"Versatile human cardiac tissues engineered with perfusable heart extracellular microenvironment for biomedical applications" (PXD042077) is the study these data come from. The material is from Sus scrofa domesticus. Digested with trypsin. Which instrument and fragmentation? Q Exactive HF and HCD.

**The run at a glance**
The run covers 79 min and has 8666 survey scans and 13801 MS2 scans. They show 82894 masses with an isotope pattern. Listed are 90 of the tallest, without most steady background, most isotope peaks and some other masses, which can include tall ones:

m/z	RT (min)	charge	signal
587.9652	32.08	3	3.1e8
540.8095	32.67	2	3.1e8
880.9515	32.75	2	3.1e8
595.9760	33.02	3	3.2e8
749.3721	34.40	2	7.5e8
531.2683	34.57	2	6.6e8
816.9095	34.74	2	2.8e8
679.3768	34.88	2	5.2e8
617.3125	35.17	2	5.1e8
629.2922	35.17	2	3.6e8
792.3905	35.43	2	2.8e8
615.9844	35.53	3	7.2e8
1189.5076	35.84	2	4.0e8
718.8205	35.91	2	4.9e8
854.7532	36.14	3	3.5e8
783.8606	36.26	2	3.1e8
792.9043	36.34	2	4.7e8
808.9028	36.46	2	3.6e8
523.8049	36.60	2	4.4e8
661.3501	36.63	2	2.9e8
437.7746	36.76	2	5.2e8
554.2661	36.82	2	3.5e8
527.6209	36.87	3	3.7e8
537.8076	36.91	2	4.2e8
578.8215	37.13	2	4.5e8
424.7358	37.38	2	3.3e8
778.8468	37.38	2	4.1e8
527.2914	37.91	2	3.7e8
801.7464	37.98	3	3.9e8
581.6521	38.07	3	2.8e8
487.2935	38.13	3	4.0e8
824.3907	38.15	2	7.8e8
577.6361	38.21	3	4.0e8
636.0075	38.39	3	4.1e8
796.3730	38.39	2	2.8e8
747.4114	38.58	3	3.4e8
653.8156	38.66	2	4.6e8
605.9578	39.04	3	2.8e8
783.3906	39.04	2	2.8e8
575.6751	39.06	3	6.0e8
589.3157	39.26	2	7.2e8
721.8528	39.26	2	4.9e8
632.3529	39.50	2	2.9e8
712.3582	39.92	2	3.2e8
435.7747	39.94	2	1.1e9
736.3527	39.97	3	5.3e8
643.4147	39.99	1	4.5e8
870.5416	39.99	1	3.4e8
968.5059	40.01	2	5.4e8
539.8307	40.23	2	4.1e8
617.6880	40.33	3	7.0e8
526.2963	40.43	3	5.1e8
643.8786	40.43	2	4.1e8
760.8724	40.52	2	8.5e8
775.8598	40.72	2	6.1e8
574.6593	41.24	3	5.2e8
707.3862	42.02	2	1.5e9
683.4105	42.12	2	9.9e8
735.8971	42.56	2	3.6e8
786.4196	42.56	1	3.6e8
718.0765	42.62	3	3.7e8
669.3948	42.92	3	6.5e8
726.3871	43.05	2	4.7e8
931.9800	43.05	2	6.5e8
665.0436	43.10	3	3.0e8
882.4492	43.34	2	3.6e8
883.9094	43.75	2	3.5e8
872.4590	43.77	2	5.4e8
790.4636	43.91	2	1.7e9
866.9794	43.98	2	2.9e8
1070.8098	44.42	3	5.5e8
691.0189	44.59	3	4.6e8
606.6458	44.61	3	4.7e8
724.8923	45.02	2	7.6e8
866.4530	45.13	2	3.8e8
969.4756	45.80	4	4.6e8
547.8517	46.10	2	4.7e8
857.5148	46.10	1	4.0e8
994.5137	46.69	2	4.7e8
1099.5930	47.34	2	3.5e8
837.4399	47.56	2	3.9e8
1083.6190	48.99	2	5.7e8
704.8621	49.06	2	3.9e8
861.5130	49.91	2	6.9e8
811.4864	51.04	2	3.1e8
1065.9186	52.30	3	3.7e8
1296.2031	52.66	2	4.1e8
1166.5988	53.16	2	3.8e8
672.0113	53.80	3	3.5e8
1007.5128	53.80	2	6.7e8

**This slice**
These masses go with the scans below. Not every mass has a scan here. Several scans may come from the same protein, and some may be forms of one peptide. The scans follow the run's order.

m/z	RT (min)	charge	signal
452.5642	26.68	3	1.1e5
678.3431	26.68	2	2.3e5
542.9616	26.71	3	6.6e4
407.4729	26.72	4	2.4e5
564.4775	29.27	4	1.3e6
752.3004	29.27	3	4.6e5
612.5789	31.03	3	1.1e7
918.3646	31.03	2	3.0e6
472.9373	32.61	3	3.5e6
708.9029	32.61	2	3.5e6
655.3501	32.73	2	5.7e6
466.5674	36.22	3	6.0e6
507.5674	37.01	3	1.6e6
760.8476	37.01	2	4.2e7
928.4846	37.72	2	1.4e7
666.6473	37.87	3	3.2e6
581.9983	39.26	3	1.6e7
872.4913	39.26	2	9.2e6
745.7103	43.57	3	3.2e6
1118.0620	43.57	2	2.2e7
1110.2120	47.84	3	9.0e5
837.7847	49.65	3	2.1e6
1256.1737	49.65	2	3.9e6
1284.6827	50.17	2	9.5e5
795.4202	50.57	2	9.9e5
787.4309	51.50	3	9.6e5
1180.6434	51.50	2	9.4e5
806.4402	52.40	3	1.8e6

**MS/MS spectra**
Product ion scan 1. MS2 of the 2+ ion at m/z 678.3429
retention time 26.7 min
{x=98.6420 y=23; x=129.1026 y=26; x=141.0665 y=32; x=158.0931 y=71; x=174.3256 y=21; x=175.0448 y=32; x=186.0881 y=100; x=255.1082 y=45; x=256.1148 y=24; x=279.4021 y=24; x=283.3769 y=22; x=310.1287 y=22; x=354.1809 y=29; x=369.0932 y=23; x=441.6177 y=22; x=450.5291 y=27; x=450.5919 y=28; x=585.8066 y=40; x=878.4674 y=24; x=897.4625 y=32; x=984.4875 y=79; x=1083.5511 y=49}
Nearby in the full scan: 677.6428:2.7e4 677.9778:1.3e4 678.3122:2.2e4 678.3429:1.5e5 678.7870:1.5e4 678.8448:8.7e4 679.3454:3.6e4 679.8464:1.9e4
Ranked matches:
- NASVSDSGKYTVK | 0.90
Labelled peaks:
- 897.4625: y8+
- 984.4875: y9+
- 1083.5511: y10+
- 585.8066: y11++
- 186.0881: b2+
- 129.1026: y1-H2O+
- 255.1082: b3-H2O+
- 354.1809: b4-H2O+
- 158.0931: a2+

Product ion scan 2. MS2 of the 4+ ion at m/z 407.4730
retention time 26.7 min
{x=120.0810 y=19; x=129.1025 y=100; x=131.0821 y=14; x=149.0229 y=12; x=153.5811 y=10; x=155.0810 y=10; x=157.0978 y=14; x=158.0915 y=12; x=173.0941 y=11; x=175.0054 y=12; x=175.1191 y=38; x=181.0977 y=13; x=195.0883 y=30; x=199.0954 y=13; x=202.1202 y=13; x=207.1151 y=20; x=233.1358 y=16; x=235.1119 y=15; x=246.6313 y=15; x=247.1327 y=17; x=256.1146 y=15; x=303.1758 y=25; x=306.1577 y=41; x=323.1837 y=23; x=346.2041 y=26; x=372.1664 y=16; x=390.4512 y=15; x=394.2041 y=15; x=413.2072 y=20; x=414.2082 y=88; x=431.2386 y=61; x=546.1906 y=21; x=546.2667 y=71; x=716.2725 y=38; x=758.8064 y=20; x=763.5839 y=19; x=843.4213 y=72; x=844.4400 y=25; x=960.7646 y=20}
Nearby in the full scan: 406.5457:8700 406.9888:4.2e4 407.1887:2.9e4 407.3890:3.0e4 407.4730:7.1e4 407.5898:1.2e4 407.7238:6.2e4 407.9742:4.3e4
Ranked matches:
- KGHVSFKPSLDQQR | 0.90
Labelled peaks:
- 175.1191: y1+
- 303.1758: y2+
- 431.2386: y3+
- 546.2667: y4+
- 843.4213: y7+
- 323.1837: b3+
- 158.0915: y1-NH3+
- 414.2082: y3-NH3+
- 413.2072: y7-H2O++
- 306.1577: b3-NH3+
- 153.5811: b3-NH3++
- 246.6313: b5-NH3++
- 195.0883: int(GH)
- 120.0810: immonium F

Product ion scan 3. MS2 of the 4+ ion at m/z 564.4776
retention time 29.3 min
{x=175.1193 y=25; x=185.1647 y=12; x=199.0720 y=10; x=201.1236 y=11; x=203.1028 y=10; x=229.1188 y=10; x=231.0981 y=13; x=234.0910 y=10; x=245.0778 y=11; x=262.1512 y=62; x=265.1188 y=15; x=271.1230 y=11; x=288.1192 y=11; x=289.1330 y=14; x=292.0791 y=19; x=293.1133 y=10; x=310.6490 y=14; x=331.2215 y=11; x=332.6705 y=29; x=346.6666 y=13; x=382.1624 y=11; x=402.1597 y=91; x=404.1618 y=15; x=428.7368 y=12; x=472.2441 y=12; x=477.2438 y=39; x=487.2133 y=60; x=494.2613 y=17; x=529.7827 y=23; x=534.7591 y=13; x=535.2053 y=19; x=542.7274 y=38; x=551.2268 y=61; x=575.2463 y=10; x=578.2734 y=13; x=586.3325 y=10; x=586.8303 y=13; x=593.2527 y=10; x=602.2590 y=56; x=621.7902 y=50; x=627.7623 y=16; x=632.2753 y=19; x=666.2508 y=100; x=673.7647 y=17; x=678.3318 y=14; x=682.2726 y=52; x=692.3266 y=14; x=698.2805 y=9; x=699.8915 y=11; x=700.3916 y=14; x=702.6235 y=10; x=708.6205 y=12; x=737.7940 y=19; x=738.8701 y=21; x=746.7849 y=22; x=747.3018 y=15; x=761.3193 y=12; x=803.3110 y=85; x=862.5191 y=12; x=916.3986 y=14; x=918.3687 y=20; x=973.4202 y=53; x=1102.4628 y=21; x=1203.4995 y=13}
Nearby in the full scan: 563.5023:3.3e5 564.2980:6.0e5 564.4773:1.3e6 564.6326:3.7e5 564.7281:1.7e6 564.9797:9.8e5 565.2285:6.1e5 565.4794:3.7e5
Ranked matches:
- MC[+57.0215]KDLDEC[+57.0215]TEGLHDC[+57.0215]ESR | 0.99
Labelled peaks:
- 175.1193: y1+
- 262.1512: y2+
- 551.2268: y4+
- 666.2508: y5+
- 803.3110: y6+
- 402.1597: y6++
- 916.3986: y7+
- 973.4202: y8+
- 487.2133: y8++
- 1102.4628: y9+
- 1203.4995: y10+
- 602.2590: y10++
- 682.2726: y11++
- 918.3687: y15++
- 708.6205: y17+++
- 292.0791: b2+
- 535.2053: b4+
- 382.1624: b6++
- 542.7274: y9-H2O++
- 593.2527: y10-H2O++
- 673.7647: y11-NH3++
- 737.7940: y12-H2O++
- 201.1236: int(DL-CO)
- 203.1028: int(TE-CO)
- 229.1188: int(DL)
- 231.0981: int(TE)
- 245.0778: int(DE)
- 288.1192: int(TEG)
- 289.1330: int(C[+57.0215]K)
- 404.1618: int(C[+57.0215]KD)
- 472.2441: int(KDLD)

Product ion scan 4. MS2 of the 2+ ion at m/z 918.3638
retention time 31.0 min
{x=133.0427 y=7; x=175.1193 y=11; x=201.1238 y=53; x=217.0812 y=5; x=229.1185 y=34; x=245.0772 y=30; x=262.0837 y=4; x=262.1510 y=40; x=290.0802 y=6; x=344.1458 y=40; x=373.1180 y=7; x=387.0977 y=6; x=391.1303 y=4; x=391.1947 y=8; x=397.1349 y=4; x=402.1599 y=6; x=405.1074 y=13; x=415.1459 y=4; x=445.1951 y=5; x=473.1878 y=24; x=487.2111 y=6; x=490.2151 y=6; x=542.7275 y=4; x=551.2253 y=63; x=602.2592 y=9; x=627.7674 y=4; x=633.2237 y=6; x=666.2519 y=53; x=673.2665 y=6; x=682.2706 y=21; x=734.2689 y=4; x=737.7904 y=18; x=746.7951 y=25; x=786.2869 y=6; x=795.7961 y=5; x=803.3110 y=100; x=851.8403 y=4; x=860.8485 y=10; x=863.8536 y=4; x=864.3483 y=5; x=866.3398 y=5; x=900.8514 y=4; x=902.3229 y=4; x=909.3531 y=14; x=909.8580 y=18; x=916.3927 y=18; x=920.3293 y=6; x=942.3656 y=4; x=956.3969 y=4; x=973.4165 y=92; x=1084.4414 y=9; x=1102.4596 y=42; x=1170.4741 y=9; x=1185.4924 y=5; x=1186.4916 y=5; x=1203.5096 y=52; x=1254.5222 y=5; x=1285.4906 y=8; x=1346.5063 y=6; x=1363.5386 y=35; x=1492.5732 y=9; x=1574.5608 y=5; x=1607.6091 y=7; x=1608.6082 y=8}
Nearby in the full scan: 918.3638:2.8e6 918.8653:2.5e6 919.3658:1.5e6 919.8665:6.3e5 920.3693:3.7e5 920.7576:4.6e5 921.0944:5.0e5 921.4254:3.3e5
Against scan 3, the neutral mass is about 419.17 Da lighter. Recurring here: scan 3's y6+, y7+, y8+, y8++, y9+, y10+, y10++ and y11++.
Ranked matches:
- DLDEC[+57.0215]TEGLHDC[+57.0215]ESR | 0.99
Labelled peaks:
- 175.1193: y1+
- 262.1510: y2+
- 391.1947: y3+
- 551.2253: y4+
- 666.2519: y5+
- 803.3110: y6+
- 916.3927: y7+
- 973.4165: y8+
- 487.2111: y8++
- 1102.4596: y9+
- 1203.5096: y10+
- 602.2592: y10++
- 1363.5386: y11+
- 682.2706: y11++
- 1492.5732: y12+
- 746.7951: y12++
- 1607.6091: y13+
- 860.8485: y14++
- 229.1185: b2+
- 344.1458: b3+
- 473.1878: b4+
- 633.2237: b5+
- 734.2689: b6+
- 920.3293: b8+
- 1170.4741: b10+
- 1285.4906: b11+
- 786.2869: y6-NH3+
- 956.3969: y8-NH3+
- 1084.4414: y9-H2O+
- 542.7275: y9-H2O++
- 1185.4924: y10-H2O+
- 1186.4916: y10-NH3+
- 1346.5063: y11-NH3+
- 673.2665: y11-H2O++
- 737.7904: y12-H2O++
- 795.7961: y13-NH3++
- 851.8403: y14-H2O++
- 902.3229: b8-H2O+
- 201.1238: a2+
- 445.1951: a4+
- 909.3531: parent-H2O++
- 909.8580: parent-NH3++
- 217.0812: int(ES)
- 245.0772: int(DE)
- 262.0837: int(C[+57.0215]T)
- 290.0802: int(EC[+57.0215])
- 373.1180: int(EC[+57.0215]T-H2O)
- 387.0977: int(DEC[+57.0215]-H2O)
- 391.1303: int(EC[+57.0215]T)
- 405.1074: int(DEC[+57.0215])
- 133.0427: immonium C(cam)
- 1608.6082: y13+ 13C

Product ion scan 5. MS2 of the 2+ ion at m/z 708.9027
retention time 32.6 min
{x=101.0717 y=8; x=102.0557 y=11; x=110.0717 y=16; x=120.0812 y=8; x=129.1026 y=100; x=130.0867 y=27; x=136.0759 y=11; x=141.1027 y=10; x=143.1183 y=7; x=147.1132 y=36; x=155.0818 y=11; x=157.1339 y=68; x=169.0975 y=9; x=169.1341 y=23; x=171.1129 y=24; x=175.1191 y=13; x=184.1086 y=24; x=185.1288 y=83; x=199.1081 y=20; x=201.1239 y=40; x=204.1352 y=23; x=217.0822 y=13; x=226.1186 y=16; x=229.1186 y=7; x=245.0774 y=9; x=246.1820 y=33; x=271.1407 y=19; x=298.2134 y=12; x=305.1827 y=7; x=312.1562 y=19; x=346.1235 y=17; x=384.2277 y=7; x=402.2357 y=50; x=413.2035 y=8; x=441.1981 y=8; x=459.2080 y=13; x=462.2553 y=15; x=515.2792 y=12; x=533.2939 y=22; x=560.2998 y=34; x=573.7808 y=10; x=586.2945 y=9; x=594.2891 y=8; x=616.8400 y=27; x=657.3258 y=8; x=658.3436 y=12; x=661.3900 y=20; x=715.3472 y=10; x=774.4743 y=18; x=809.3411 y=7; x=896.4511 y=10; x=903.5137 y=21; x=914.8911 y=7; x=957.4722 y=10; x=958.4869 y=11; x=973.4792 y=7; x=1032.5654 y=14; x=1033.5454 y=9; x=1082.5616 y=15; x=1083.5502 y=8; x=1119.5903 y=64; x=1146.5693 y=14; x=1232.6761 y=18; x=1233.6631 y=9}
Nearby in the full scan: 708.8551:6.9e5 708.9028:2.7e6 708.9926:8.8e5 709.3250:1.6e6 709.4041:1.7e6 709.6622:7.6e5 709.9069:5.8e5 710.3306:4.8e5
Ranked matches:
- ALISEEIKASEVK | 0.99
Labelled peaks:
- 147.1132: y1+
- 246.1820: y2+
- 462.2553: y4+
- 533.2939: y5+
- 661.3900: y6+
- 774.4743: y7+
- 903.5137: y8+
- 1032.5654: y9+
- 1119.5903: y10+
- 560.2998: y10++
- 1232.6761: y11+
- 616.8400: y11++
- 185.1288: b2+
- 298.2134: b3+
- 129.1026: y1-H2O+
- 130.0867: y1-NH3+
- 515.2792: y5-H2O+
- 157.1339: a2+
- 201.1239: int(IS)
- 217.0822: int(SE)
- 229.1186: int(EV)
- 346.1235: int(SEE)
- 459.2080: int(ISEE)
- 102.0557: immonium E

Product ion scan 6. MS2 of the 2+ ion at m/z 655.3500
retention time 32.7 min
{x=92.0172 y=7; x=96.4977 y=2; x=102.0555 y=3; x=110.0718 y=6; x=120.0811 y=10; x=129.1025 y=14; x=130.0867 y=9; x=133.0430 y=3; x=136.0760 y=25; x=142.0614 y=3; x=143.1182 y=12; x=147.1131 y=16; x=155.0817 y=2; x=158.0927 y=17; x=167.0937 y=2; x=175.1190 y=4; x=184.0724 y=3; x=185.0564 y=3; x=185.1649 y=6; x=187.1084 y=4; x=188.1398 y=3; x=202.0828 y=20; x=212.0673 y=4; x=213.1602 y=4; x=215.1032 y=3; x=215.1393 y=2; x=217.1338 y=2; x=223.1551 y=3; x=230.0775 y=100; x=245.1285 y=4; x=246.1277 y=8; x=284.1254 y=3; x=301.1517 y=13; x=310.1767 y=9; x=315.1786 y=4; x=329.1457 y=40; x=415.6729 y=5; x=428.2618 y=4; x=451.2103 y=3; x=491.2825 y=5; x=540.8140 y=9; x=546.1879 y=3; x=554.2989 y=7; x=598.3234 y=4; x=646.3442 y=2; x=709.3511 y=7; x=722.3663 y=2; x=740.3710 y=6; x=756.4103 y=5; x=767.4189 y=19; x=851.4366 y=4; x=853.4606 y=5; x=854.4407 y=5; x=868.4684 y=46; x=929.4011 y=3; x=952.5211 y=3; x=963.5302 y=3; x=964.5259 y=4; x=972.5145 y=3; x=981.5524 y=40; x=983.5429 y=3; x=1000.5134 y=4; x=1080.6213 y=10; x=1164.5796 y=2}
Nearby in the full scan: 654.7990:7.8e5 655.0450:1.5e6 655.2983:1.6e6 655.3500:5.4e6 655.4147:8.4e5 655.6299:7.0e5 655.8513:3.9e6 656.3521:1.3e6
Ranked matches:
- [+57.0215]-GDVLTGRPFYK | 0.85
- something unlisted | 0.15
Labelled peaks:
- 147.1131: y1+
- 310.1767: y2+
- 554.2989: y4+
- 767.4189: y6+
- 868.4684: y7+
- 981.5524: y8+
- 491.2825: y8++
- 1080.6213: y9+
- 540.8140: y9++
- 598.3234: y10++
- 230.0775: b2+
- 329.1457: b3+
- 853.4606: b8+
- 1000.5134: b9+
- 129.1025: y1-H2O+
- 130.0867: y1-NH3+
- 851.4366: y7-NH3+
- 964.5259: y8-NH3+
- 212.0673: b2-H2O+
- 202.0828: a2+
- 301.1517: a3+
- 646.3442: parent-H2O++
- 185.1649: int(VL-CO)
- 187.1084: int(DV-CO)
- 213.1602: int(VL)
- 215.1032: int(DV)
- 215.1393: int(LT)
- 217.1338: int(PF-CO)
- 245.1285: int(PF)
- 315.1786: int(TGR)
- 428.2618: int(LTGR)
- 120.0811: immonium F
- 136.0760: immonium Y

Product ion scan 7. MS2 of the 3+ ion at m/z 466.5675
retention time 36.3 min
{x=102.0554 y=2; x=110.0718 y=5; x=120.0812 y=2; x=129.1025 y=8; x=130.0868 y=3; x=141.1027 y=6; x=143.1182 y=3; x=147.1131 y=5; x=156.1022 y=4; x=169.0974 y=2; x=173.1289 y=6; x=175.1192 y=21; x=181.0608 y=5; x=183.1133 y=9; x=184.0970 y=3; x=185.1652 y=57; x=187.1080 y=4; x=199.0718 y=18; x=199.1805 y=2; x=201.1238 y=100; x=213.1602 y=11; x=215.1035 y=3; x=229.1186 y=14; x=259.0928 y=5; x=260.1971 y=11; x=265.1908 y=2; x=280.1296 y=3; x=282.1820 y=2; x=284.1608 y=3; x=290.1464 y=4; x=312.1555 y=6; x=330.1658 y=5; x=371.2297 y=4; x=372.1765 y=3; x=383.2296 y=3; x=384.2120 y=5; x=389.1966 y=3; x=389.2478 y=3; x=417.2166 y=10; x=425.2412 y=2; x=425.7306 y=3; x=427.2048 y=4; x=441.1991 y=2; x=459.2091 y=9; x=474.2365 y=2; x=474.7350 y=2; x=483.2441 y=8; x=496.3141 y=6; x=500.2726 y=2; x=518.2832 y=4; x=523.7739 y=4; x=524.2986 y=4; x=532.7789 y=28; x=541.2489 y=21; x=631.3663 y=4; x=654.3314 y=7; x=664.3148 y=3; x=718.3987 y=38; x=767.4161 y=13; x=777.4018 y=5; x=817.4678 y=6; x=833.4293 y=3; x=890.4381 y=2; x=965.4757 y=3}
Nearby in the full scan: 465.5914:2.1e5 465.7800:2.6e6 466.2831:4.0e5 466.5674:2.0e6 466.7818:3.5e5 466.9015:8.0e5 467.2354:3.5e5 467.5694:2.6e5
Ranked matches: no peptide assigned

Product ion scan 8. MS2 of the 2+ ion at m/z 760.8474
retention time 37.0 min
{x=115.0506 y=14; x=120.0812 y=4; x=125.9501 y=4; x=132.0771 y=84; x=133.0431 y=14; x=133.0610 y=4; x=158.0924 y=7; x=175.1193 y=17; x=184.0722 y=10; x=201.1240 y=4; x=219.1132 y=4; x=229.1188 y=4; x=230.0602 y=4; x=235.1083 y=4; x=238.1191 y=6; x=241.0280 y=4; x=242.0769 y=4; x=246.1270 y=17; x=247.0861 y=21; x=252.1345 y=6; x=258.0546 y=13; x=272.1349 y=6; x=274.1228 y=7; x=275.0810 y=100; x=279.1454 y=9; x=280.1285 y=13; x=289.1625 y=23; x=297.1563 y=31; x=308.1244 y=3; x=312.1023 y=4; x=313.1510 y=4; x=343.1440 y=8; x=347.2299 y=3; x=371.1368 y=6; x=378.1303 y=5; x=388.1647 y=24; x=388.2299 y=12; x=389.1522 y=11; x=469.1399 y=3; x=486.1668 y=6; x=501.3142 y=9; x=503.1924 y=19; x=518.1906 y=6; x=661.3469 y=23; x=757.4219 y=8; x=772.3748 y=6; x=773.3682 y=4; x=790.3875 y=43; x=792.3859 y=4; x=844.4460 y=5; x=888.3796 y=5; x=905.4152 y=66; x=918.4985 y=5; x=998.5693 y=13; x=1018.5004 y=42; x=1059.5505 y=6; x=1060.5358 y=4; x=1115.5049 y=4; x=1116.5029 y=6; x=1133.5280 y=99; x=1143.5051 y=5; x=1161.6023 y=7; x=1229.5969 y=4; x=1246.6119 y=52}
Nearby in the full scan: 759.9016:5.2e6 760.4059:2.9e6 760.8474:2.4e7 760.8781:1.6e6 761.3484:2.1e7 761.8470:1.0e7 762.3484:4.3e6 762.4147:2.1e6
Ranked matches:
- NC[+57.0215]IDIDEC[+57.0215]LVNR | 0.99
Labelled peaks:
- 175.1193: y1+
- 289.1625: y2+
- 388.2299: y3+
- 501.3142: y4+
- 661.3469: y5+
- 790.3875: y6+
- 905.4152: y7+
- 1018.5004: y8+
- 1133.5280: y9+
- 1246.6119: y10+
- 275.0810: b2+
- 388.1647: b3+
- 503.1924: b4+
- 158.0924: y1-NH3+
- 272.1349: y2-NH3+
- 772.3748: y6-H2O+
- 773.3682: y6-NH3+
- 1116.5029: y9-NH3+
- 258.0546: b2-NH3+
- 371.1368: b3-NH3+
- 486.1668: b4-NH3+
- 247.0861: a2+
- 201.1240: int(ID-CO)
- 229.1188: int(ID)
- 246.1270: int(C[+57.0215]I-CO)
- 274.1228: int(C[+57.0215]I)
- 389.1522: int(C[+57.0215]ID)
- 518.1906: int(IDEC[+57.0215])
- 133.0431: immonium C(cam)

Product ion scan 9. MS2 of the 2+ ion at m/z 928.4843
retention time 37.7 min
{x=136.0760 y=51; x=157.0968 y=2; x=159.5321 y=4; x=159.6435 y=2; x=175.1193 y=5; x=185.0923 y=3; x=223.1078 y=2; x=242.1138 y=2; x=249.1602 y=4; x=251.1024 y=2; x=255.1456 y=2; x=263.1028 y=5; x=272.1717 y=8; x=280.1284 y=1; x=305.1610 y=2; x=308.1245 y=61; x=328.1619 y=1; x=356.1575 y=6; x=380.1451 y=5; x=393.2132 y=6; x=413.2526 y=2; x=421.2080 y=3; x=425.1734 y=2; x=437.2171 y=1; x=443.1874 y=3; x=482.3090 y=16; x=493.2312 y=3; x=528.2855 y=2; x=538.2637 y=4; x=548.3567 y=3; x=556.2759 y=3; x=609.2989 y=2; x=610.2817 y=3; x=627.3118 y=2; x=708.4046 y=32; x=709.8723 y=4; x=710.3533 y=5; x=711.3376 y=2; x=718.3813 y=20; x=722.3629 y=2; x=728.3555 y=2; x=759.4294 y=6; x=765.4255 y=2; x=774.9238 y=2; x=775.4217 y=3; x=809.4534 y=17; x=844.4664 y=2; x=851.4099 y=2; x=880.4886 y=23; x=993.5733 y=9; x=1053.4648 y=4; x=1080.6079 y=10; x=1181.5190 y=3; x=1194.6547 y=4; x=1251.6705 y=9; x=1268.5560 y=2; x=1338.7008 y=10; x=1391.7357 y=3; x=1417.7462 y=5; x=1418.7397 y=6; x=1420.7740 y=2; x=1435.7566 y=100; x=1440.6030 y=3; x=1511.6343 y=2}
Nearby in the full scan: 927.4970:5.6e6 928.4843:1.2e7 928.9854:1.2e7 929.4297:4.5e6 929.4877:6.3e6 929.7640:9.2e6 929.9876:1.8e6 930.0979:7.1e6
Ranked matches:
- SGYIPSGNSLATPEPIPR | 0.99
Labelled peaks:
- 175.1193: y1+
- 272.1717: y2+
- 482.3090: y4+
- 708.4046: y6+
- 809.4534: y7+
- 880.4886: y8+
- 993.5733: y9+
- 1080.6079: y10+
- 1194.6547: y11+
- 1251.6705: y12+
- 1338.7008: y13+
- 1435.7566: y14+
- 718.3813: y14++
- 774.9238: y15++
- 308.1245: b3+
- 421.2080: b4+
- 255.1456: y2-NH3+
- 1417.7462: y14-H2O+
- 1418.7397: y14-NH3+
- 709.8723: y14-NH3++
- 280.1284: a3+
- 393.2132: a4+
- 157.0968: int(PS-CO)
- 185.0923: int(PS)
- 242.1138: int(PSG)
- 356.1575: int(PSGN)
- 443.1874: int(PSGNS)
- 556.2759: int(PSGNSL)
- 136.0760: immonium Y
- 775.4217: y15++ 13C
Looks chimeric with: GNKIPAGPAPDADAAGDSGASDEWVFDR (3+, m/z 929.43): b4+ 413.2526, y3+ 437.2171, y5+ 722.3629, y6+ 851.4099, y8+ 1053.4648, y10+ 1181.5190, y11+ 1268.5560, y13+ 1440.6030, y14+ 1511.6343

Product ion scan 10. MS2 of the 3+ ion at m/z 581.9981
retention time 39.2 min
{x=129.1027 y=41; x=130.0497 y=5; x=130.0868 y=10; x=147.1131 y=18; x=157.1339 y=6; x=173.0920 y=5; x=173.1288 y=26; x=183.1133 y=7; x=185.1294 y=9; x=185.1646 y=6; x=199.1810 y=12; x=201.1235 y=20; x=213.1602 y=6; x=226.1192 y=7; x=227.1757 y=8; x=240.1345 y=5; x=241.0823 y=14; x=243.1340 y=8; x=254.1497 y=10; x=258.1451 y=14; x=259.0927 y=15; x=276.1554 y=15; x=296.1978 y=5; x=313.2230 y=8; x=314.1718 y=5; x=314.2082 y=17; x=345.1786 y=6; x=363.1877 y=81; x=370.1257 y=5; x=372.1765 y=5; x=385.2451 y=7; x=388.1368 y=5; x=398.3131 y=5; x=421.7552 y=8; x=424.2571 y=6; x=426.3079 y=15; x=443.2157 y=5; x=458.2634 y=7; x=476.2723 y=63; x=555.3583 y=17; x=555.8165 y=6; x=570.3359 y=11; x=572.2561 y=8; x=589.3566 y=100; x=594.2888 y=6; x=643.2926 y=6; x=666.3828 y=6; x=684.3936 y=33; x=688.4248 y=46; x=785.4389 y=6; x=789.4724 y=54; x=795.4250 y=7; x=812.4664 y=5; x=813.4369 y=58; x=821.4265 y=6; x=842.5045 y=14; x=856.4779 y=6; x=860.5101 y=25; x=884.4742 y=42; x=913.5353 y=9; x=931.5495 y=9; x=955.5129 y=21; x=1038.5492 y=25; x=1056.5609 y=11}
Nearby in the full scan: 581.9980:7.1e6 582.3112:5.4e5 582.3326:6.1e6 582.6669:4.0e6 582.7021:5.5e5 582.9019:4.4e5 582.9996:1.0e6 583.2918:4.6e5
Ranked matches:
- KLALEEEAATVLISEK | 0.99
Labelled peaks:
- 147.1131: y1+
- 276.1554: y2+
- 363.1877: y3+
- 476.2723: y4+
- 589.3566: y5+
- 688.4248: y6+
- 789.4724: y7+
- 860.5101: y8+
- 931.5495: y9+
- 313.2230: b3+
- 426.3079: b4+
- 684.3936: b6+
- 813.4369: b7+
- 884.4742: b8+
- 955.5129: b9+
- 1056.5609: b10+
- 129.1027: y1-H2O+
- 130.0868: y1-NH3+
- 258.1451: y2-H2O+
- 345.1786: y3-H2O+
- 173.0920: y3-H2O++
- 458.2634: y4-H2O+
- 842.5045: y8-H2O+
- 421.7552: y8-H2O++
- 913.5353: y9-H2O+
- 296.1978: b3-NH3+
- 666.3828: b6-H2O+
- 795.4250: b7-H2O+
- 1038.5492: b10-H2O+
- 398.3131: a4+
- 785.4389: a7+
- 856.4779: a8+
- 157.1339: int(LA-CO)
- 173.1288: int(TV-CO)
- 183.1133: int(TV-H2O)
- 185.1294: int(LA)
- 185.1646: int(VL-CO)
- 199.1810: int(LI-CO)
- 201.1235: int(TV)
- 213.1602: int(VL)
- 227.1757: int(LI)
- 241.0823: int(EE-H2O)
- 243.1340: int(LE)
- 259.0927: int(EE)
- 314.1718: int(ALE)
- 314.2082: int(TVL)
- 370.1257: int(EEE-H2O)
- 372.1765: int(LEE)
- 385.2451: int(ATVL)
- 388.1368: int(EEE)
- 443.2157: int(ALEE)

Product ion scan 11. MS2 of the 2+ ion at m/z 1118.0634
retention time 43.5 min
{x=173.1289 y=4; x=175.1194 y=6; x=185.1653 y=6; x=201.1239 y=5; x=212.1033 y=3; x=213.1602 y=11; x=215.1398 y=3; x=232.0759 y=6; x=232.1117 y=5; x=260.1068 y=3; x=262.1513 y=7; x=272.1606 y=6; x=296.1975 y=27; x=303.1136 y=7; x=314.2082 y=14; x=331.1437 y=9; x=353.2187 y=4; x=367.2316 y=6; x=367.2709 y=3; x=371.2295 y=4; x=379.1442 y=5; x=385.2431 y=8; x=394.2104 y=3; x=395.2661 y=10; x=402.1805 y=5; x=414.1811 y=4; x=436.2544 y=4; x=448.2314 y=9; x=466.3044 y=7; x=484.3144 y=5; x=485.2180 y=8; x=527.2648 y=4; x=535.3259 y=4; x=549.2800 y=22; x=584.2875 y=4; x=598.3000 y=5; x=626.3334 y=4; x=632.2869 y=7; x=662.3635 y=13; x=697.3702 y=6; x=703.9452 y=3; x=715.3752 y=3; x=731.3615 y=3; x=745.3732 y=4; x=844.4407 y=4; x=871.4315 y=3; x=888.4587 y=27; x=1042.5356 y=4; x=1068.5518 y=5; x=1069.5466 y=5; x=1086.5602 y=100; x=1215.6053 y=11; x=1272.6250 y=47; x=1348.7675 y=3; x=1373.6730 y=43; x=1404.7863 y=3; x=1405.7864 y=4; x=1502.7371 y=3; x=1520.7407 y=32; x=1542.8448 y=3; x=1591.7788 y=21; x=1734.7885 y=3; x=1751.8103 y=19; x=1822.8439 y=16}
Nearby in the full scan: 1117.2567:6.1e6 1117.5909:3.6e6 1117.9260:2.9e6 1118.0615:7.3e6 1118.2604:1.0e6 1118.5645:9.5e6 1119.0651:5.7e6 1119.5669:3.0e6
Ranked matches:
- VLTVAC[+57.0215]AFTGEPTPEITWSR | 0.99
Labelled peaks:
- 175.1194: y1+
- 262.1513: y2+
- 448.2314: y3+
- 549.2800: y4+
- 662.3635: y5+
- 888.4587: y7+
- 1086.5602: y9+
- 1215.6053: y10+
- 1272.6250: y11+
- 1373.6730: y12+
- 1520.7407: y13+
- 1591.7788: y14+
- 1751.8103: y15+
- 1822.8439: y16+
- 213.1602: b2+
- 314.2082: b3+
- 484.3144: b5+
- 715.3752: b7+
- 871.4315: y7-NH3+
- 1068.5518: y9-H2O+
- 1502.7371: y13-H2O+
- 1734.7885: y15-NH3+
- 296.1975: b3-H2O+
- 395.2661: b4-H2O+
- 466.3044: b5-H2O+
- 626.3334: b6-H2O+
- 697.3702: b7-H2O+
- 844.4407: b8-H2O+
- 185.1653: a2+
- 173.1289: int(TV-CO)
- 201.1239: int(TV)
- 215.1398: int(LT)
- 232.0759: int(AC[+57.0215])
- 272.1606: int(TVA)
- 303.1136: int(AC[+57.0215]A)
- 331.1437: int(VAC[+57.0215])
- 379.1442: int(C[+57.0215]AF)
- 385.2431: int(LTVA)
- 402.1805: int(VAC[+57.0215]A)
- 1069.5466: y9-H2O+ 13C

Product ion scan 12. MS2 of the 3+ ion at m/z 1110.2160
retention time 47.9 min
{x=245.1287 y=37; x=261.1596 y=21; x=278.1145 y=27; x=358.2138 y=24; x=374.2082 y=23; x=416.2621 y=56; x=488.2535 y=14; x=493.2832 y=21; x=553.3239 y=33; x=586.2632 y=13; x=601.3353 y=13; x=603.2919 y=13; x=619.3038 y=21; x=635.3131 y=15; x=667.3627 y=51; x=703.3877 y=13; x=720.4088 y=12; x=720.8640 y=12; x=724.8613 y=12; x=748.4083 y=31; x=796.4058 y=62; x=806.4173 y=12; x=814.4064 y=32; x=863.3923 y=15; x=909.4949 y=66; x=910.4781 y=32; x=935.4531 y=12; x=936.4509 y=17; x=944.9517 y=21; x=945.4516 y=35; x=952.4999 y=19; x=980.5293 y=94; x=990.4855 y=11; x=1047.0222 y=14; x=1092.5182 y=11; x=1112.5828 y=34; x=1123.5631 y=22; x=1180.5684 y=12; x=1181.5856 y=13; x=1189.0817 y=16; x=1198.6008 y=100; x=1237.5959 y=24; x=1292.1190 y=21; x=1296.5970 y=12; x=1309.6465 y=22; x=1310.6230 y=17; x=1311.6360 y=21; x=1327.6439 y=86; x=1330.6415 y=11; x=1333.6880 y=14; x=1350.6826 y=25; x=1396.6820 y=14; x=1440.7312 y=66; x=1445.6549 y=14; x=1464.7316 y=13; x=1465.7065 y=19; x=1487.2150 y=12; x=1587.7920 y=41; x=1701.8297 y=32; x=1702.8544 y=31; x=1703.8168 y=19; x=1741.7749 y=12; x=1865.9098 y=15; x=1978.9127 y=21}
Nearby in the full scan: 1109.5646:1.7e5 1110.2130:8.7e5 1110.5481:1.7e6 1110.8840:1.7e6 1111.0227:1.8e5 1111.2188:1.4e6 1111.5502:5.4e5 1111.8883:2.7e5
Ranked matches:
- FPLYNLGFGNNLNYNFLESMALENHGLAR | 0.90
- PFLYNLGFGNNLNYNFLESMALENHGLAR | 0.10
These differ by one swap of neighbours.
Labelled peaks (first sequence):
- 416.2621: y4+
- 553.3239: y5+
- 667.3627: y6+
- 796.4058: y7+
- 909.4949: y8+
- 980.5293: y9+
- 1198.6008: y11+
- 1327.6439: y12+
- 1440.7312: y13+
- 720.8640: y13++
- 1587.7920: y14+
- 1701.8297: y15+
- 1978.9127: y17+
- 1189.0817: y21++
- 245.1287: b2+
- 358.2138: b3+
- 635.3131: b5+
- 748.4083: b6+
- 952.4999: b8+
- 1123.5631: b10+
- 1237.5959: b11+
- 1350.6826: b12+
- 1464.7316: b13+
- 1180.5684: y11-H2O+
- 1181.5856: y11-NH3+
- 1309.6465: y12-H2O+
- 1310.6230: y12-NH3+
- 935.4531: b8-NH3+
- 720.4088: a6+
- 261.1596: int(FL)
- 278.1145: int(YN)
- 374.2082: int(PLY)
- 488.2535: int(PLYN)
- 601.3353: int(PLYNL)
- 1311.6360: y12-NH3+ 13C

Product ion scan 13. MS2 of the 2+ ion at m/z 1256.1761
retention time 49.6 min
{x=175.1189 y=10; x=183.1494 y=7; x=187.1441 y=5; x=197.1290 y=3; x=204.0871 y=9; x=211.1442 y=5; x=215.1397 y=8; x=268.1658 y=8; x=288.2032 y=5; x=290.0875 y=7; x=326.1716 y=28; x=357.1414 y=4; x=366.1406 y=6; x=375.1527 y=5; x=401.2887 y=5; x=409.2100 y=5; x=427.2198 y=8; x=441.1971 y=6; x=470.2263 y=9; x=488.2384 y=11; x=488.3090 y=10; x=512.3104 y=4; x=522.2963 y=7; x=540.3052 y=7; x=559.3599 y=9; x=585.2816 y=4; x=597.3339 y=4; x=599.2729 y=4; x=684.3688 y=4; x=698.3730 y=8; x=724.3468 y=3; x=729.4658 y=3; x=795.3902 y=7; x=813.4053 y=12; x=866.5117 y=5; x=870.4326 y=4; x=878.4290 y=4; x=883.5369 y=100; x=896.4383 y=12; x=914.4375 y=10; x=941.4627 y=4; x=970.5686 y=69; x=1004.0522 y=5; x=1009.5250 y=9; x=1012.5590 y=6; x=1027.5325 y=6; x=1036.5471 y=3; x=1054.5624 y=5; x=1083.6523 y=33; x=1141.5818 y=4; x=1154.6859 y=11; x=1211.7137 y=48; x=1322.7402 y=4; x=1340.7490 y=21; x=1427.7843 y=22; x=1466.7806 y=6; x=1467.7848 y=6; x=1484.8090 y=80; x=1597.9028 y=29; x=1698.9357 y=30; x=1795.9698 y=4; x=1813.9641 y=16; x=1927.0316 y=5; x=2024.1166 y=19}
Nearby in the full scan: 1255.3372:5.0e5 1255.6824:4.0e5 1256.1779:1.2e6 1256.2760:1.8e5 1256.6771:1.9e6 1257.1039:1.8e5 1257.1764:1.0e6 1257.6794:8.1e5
Ranked matches:
- LTASDPLDTLGSEGALSPGGLASLLR | 0.99
Labelled peaks:
- 175.1189: y1+
- 288.2032: y2+
- 401.2887: y3+
- 559.3599: y5+
- 729.4658: y7+
- 883.5369: y9+
- 970.5686: y10+
- 1083.6523: y11+
- 1154.6859: y12+
- 1211.7137: y13+
- 1340.7490: y14+
- 1427.7843: y15+
- 1484.8090: y16+
- 1597.9028: y17+
- 1698.9357: y18+
- 1813.9641: y19+
- 1927.0316: y20+
- 2024.1166: y21+
- 1012.5590: y21++
- 215.1397: b2+
- 488.2384: b5+
- 585.2816: b6+
- 698.3730: b7+
- 813.4053: b8+
- 914.4375: b9+
- 1027.5325: b10+
- 866.5117: y9-NH3+
- 1322.7402: y14-H2O+
- 1466.7806: y16-H2O+
- 1467.7848: y16-NH3+
- 1795.9698: y19-H2O+
- 1004.0522: y21-NH3++
- 197.1290: b2-H2O+
- 268.1658: b3-H2O+
- 470.2263: b5-H2O+
- 795.3902: b8-H2O+
- 896.4383: b9-H2O+
- 1009.5250: b10-H2O+
- 187.1441: a2+
- 183.1494: int(PL-CO)
- 211.1442: int(PL)
- 326.1716: int(DPL)
- 375.1527: int(TASD)
- 427.2198: int(PLDT)
- 441.1971: int(DPLD)
- 540.3052: int(PLDTL)

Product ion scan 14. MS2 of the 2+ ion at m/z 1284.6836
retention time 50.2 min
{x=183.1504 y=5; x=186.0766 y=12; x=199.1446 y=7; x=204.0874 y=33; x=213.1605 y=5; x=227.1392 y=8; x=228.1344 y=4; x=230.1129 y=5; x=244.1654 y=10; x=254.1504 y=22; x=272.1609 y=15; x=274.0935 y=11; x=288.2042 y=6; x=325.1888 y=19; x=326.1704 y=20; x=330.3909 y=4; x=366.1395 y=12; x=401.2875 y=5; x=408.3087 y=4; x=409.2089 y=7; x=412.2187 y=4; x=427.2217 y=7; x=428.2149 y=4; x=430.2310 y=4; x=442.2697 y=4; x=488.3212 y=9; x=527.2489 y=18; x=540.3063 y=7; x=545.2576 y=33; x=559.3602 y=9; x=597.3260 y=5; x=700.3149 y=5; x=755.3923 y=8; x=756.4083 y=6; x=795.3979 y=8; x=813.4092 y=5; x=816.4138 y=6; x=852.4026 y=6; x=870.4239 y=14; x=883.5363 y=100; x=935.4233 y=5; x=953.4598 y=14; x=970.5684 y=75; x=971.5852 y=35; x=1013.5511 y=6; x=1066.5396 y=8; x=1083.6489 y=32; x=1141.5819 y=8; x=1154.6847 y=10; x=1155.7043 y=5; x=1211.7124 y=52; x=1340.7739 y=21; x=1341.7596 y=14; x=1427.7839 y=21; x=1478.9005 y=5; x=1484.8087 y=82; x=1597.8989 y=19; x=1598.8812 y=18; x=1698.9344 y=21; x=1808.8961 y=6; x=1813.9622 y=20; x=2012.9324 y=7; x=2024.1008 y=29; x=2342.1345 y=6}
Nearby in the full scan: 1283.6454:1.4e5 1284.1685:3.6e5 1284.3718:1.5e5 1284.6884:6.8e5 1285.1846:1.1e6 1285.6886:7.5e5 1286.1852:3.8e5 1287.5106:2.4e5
Against scan 13, this peptide measures about 57.02 Da heavier. Shared peaks include scan 13's y13+, y14+, y15+, y16+, y17+, y18+, y19+ and y21+. Moved by the same mass: scan 13's b2+ to 272.1609, b5+ to 545.2576, b7+ to 755.3923, b8+ to 870.4239.
Ranked matches:
- [+57.0215]-LTASDPLDTLGSEGALSPGGLASLLR | 0.70
- something unlisted | 0.30
Labelled peaks:
- 288.2042: y2+
- 401.2875: y3+
- 488.3212: y4+
- 559.3602: y5+
- 883.5363: y9+
- 970.5684: y10+
- 1083.6489: y11+
- 1154.6847: y12+
- 1211.7124: y13+
- 1340.7739: y14+
- 1427.7839: y15+
- 1484.8087: y16+
- 1597.8989: y17+
- 1698.9344: y18+
- 1813.9622: y19+
- 2024.1008: y21+
- 272.1609: b2+
- 430.2310: b4+
- 545.2576: b5+
- 755.3923: b7+
- 870.4239: b8+
- 1141.5819: b11+
- 254.1504: b2-H2O+
- 325.1888: b3-H2O+
- 412.2187: b4-H2O+
- 527.2489: b5-H2O+
- 852.4026: b8-H2O+
- 953.4598: b9-H2O+
- 1066.5396: b10-H2O+
- 244.1654: a2+
- 228.1344: int(GGL)
- 326.1704: int(DPL)
- 427.2217: int(PLDT)
- 540.3063: int(PLDTL)
- 597.3260: int(PLDTLG)

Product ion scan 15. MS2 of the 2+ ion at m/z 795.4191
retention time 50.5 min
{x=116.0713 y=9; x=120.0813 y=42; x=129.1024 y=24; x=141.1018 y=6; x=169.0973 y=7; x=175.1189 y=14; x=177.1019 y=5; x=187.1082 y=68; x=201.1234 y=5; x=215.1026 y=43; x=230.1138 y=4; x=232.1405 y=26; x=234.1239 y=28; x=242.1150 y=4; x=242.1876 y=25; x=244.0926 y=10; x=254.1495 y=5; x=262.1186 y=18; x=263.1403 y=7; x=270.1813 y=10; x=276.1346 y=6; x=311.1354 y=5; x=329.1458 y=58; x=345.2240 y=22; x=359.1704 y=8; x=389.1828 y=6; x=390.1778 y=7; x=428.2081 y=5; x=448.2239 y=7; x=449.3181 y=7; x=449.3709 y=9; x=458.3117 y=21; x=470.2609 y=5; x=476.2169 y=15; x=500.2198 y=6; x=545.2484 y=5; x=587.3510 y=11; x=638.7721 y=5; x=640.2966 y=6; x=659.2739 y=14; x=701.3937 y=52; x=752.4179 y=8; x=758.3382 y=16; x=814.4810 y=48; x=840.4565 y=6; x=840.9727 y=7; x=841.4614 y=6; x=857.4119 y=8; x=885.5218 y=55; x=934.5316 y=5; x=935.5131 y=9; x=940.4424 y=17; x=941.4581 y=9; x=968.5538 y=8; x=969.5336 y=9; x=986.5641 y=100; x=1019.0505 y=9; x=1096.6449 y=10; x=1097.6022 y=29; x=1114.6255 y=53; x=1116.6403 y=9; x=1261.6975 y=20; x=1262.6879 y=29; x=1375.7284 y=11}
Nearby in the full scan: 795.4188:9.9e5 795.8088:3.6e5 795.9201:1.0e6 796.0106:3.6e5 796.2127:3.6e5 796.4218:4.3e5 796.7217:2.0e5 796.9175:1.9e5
Ranked matches:
- N[+0.9840]VNFQTAINEILGR | 0.99
Labelled peaks:
- 175.1189: y1+
- 232.1405: y2+
- 345.2240: y3+
- 458.3117: y4+
- 587.3510: y5+
- 701.3937: y6+
- 814.4810: y7+
- 885.5218: y8+
- 986.5641: y9+
- 1114.6255: y10+
- 1261.6975: y11+
- 1375.7284: y12+
- 215.1026: b2+
- 329.1458: b3+
- 476.2169: b4+
- 968.5538: y9-H2O+
- 969.5336: y9-NH3+
- 1097.6022: y10-NH3+
- 311.1354: b3-H2O+
- 758.3382: b7-H2O+
- 187.1082: a2+
- 230.1138: int(QT)
- 234.1239: int(NF-CO)
- 244.0926: int(NE)
- 262.1186: int(NF)
- 276.1346: int(FQ)
- 390.1778: int(NFQ)
- 470.2609: int(INEI)
- 120.0813: immonium F

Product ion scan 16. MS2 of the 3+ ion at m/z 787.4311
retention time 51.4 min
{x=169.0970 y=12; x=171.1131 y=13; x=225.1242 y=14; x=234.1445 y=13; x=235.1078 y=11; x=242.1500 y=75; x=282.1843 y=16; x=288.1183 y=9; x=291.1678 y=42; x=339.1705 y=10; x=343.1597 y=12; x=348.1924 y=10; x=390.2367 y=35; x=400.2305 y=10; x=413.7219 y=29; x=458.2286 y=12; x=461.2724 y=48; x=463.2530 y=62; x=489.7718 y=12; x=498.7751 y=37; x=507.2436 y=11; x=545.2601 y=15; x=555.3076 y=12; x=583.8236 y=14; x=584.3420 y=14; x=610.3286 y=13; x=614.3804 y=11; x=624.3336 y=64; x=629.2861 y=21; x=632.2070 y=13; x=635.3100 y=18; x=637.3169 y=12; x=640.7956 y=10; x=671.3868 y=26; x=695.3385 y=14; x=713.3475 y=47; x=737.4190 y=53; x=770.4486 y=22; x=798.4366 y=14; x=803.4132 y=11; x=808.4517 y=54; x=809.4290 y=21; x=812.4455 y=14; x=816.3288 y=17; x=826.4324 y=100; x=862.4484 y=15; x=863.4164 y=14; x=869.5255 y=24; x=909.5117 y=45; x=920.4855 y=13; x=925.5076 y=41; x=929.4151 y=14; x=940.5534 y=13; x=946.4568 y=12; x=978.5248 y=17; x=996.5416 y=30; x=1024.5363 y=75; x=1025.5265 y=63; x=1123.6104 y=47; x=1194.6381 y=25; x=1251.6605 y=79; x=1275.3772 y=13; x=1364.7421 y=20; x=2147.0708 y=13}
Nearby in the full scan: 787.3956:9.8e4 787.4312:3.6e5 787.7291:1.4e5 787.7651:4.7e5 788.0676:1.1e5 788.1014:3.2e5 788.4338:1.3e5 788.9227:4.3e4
Ranked matches:
- LQTDSPALVALGAVDTALYAVGSK | 0.99
Labelled peaks:
- 234.1445: y2+
- 291.1678: y3+
- 390.2367: y4+
- 461.2724: y5+
- 624.3336: y6+
- 737.4190: y7+
- 808.4517: y8+
- 909.5117: y9+
- 1024.5363: y10+
- 1123.6104: y11+
- 1194.6381: y12+
- 1251.6605: y13+
- 1364.7421: y14+
- 242.1500: b2+
- 458.2286: b4+
- 545.2601: b5+
- 713.3475: b7+
- 826.4324: b8+
- 925.5076: b9+
- 996.5416: b10+
- 225.1242: b2-NH3+
- 695.3385: b7-H2O+
- 978.5248: b10-H2O+
- 798.4366: a8+
- 169.0970: int(PA)
- 171.1131: int(VA)
- 235.1078: int(YA)
- 282.1843: int(PAL)
- 288.1183: int(DTA)
- 343.1597: int(GAVD)
- 348.1924: int(ALY)

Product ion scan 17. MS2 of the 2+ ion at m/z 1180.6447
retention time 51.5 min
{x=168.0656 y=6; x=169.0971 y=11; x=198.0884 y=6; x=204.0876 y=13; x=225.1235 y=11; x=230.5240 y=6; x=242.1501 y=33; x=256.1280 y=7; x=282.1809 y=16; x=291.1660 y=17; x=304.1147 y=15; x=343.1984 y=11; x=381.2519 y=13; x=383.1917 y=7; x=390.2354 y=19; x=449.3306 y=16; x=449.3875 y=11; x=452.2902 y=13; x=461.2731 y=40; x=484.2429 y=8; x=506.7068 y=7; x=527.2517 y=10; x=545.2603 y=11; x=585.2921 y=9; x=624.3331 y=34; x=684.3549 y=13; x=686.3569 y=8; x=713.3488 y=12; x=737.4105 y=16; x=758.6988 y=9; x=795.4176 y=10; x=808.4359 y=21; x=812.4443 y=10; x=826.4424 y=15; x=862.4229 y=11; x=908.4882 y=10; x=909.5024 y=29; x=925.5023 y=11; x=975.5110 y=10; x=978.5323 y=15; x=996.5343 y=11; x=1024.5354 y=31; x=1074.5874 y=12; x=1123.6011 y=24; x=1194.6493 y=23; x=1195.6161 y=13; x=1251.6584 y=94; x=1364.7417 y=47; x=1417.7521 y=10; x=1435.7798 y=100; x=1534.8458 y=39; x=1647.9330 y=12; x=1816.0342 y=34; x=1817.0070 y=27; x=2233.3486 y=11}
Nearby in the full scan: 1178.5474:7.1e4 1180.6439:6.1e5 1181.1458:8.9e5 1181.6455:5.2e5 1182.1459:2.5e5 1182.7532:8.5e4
The same neutral mass as scan 16, in a different charge state and at about the same time. The peaks in common include scan 16's y6+, y7+, y9+, y10+, y11+, y12+, y13+ and y14+.
Ranked matches:
- LQTDSPALVALGAVDTALYAVGSK | 0.99
Labelled peaks:
- 291.1660: y3+
- 390.2354: y4+
- 461.2731: y5+
- 624.3331: y6+
- 737.4105: y7+
- 909.5024: y9+
- 1024.5354: y10+
- 1123.6011: y11+
- 1194.6493: y12+
- 1251.6584: y13+
- 1364.7417: y14+
- 1435.7798: y15+
- 1534.8458: y16+
- 1647.9330: y17+
- 1816.0342: y19+
- 242.1501: b2+
- 343.1984: b3+
- 545.2603: b5+
- 713.3488: b7+
- 826.4424: b8+
- 925.5023: b9+
- 996.5343: b10+
- 1417.7521: y15-H2O+
- 225.1235: b2-NH3+
- 527.2517: b5-H2O+
- 978.5323: b10-H2O+
- 169.0971: int(PA)
- 256.1280: int(SPA)
- 282.1809: int(PAL)
- 304.1147: int(TDS)
- 381.2519: int(PALV)
- 452.2902: int(PALVA)

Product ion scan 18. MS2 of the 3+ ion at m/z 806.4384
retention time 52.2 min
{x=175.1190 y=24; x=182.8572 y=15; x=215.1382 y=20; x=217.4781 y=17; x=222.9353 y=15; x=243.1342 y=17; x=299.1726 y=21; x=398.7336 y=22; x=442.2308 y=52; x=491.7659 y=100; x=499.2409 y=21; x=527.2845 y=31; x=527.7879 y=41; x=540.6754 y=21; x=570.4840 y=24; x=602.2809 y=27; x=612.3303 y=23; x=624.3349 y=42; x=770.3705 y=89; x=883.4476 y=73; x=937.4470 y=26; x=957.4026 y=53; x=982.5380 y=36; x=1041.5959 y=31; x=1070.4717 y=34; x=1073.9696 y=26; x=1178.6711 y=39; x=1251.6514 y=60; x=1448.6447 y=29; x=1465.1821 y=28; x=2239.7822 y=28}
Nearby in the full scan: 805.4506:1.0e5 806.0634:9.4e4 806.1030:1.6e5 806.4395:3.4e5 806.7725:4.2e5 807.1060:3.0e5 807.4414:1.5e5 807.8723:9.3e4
Ranked matches:
- [+57.0215]-LQTDSPALVALGAVDTALYAVGSK | 0.35
- something unlisted | 0.65
Labelled peaks:
- 624.3349: y6+
- 1251.6514: y13+
- 299.1726: b2+
- 602.2809: b5+
- 770.3705: b7+
- 883.4476: b8+
- 982.5380: b9+

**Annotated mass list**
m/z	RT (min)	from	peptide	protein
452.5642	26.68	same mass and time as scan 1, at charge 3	NASVSDSGKYTVK	Titin (A0A8D0P1X1)
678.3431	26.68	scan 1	NASVSDSGKYTVK	Titin (A0A8D0P1X1)
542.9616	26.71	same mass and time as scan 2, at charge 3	KGHVSFKPSLDQQR	ITIH3
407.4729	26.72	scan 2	KGHVSFKPSLDQQR	ITIH3
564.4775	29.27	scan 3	MC[+57.0215]KDLDEC[+57.0215]TEGLHDC[+57.0215]ESR	a variant or close relative of Fibrillin-2 (A0A8D1FUD7)
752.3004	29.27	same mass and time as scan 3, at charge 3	MC[+57.0215]KDLDEC[+57.0215]TEGLHDC[+57.0215]ESR	a variant or close relative of Fibrillin-2 (A0A8D1FUD7)
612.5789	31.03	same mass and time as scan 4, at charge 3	DLDEC[+57.0215]TEGLHDC[+57.0215]ESR	a variant or close relative of Fibrillin-2 (A0A8D1FUD7)
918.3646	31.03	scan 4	DLDEC[+57.0215]TEGLHDC[+57.0215]ESR	a variant or close relative of Fibrillin-2 (A0A8D1FUD7)
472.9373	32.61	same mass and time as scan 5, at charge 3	ALISEEIKASEVK	Titin (A0A8D0P1X1)
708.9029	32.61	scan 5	ALISEEIKASEVK	Titin (A0A8D0P1X1)
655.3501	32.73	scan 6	[+57.0215]-GDVLTGRPFYK	Fibrillin-2 (A0A8D1FUD7)
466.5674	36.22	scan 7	no label	-
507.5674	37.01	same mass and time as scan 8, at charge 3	NC[+57.0215]IDIDEC[+57.0215]LVNR	Fibrillin-2 (A0A8D1FUD7)
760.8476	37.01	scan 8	NC[+57.0215]IDIDEC[+57.0215]LVNR	Fibrillin-2 (A0A8D1FUD7)
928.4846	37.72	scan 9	SGYIPSGNSLATPEPIPR	Tensin 1 (A0A8D1EGZ7)
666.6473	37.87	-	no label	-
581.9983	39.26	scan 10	KLALEEEAATVLISEK	Titin (A0A8D0P1X1)
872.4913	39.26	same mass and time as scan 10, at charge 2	KLALEEEAATVLISEK	Titin (A0A8D0P1X1)
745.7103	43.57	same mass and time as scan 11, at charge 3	VLTVAC[+57.0215]AFTGEPTPEITWSR	Titin (A0A8D0P1X1)
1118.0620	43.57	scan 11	VLTVAC[+57.0215]AFTGEPTPEITWSR	Titin (A0A8D0P1X1)
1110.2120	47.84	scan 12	FPLYNLGFGNNLNYNFLESMALENHGLAR	ITIH3
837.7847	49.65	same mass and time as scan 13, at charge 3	LTASDPLDTLGSEGALSPGGLASLLR	C4a anaphylatoxin (A0A8D1JAI8)
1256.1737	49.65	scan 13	LTASDPLDTLGSEGALSPGGLASLLR	C4a anaphylatoxin (A0A8D1JAI8)
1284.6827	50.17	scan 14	[+57.0215]-LTASDPLDTLGSEGALSPGGLASLLR (uncertain)	C4a anaphylatoxin (A0A8D1JAI8), if the peptide is right
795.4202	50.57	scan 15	N[+0.9840]VNFQTAINEILGR	C4a anaphylatoxin (A0A8D1JAI8)
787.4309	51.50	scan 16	LQTDSPALVALGAVDTALYAVGSK	C4a anaphylatoxin (A0A8D1JAI8)
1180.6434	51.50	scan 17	LQTDSPALVALGAVDTALYAVGSK	C4a anaphylatoxin (A0A8D1JAI8)
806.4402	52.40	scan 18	[+57.0215]-LQTDSPALVALGAVDTALYAVGSK (only a guess)	C4a anaphylatoxin (A0A8D1JAI8), if the peptide is right

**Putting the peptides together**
- Scans 1, 5, 10 and 11: 4 peptides of Titin (A0A8D0P1X1). These scans cover residues 26586-26598, 26602-26617, 26805-26817 and 26955-26974 of its 27034 residues.
- Scans 2 and 12: 2 peptides of Inter-alpha-trypsin inhibitor heavy chain H3 (ITIH3, A0A8D1VC03). These scans cover residues 221-234 and 420-448 of its 908 residues.
- Scans 3, 4, 6 and 8: 4 peptides of Fibrillin-2 (A0A8D1FUD7) or of its close relatives.
- Scans 13, 15, 16 and 17: 3 peptides of C4a anaphylatoxin (A0A8D1JAI8). These scans cover residues 590-613, 679-692 and 978-1003 of its 1791 residues. Scans 14 and 18 may belong here too.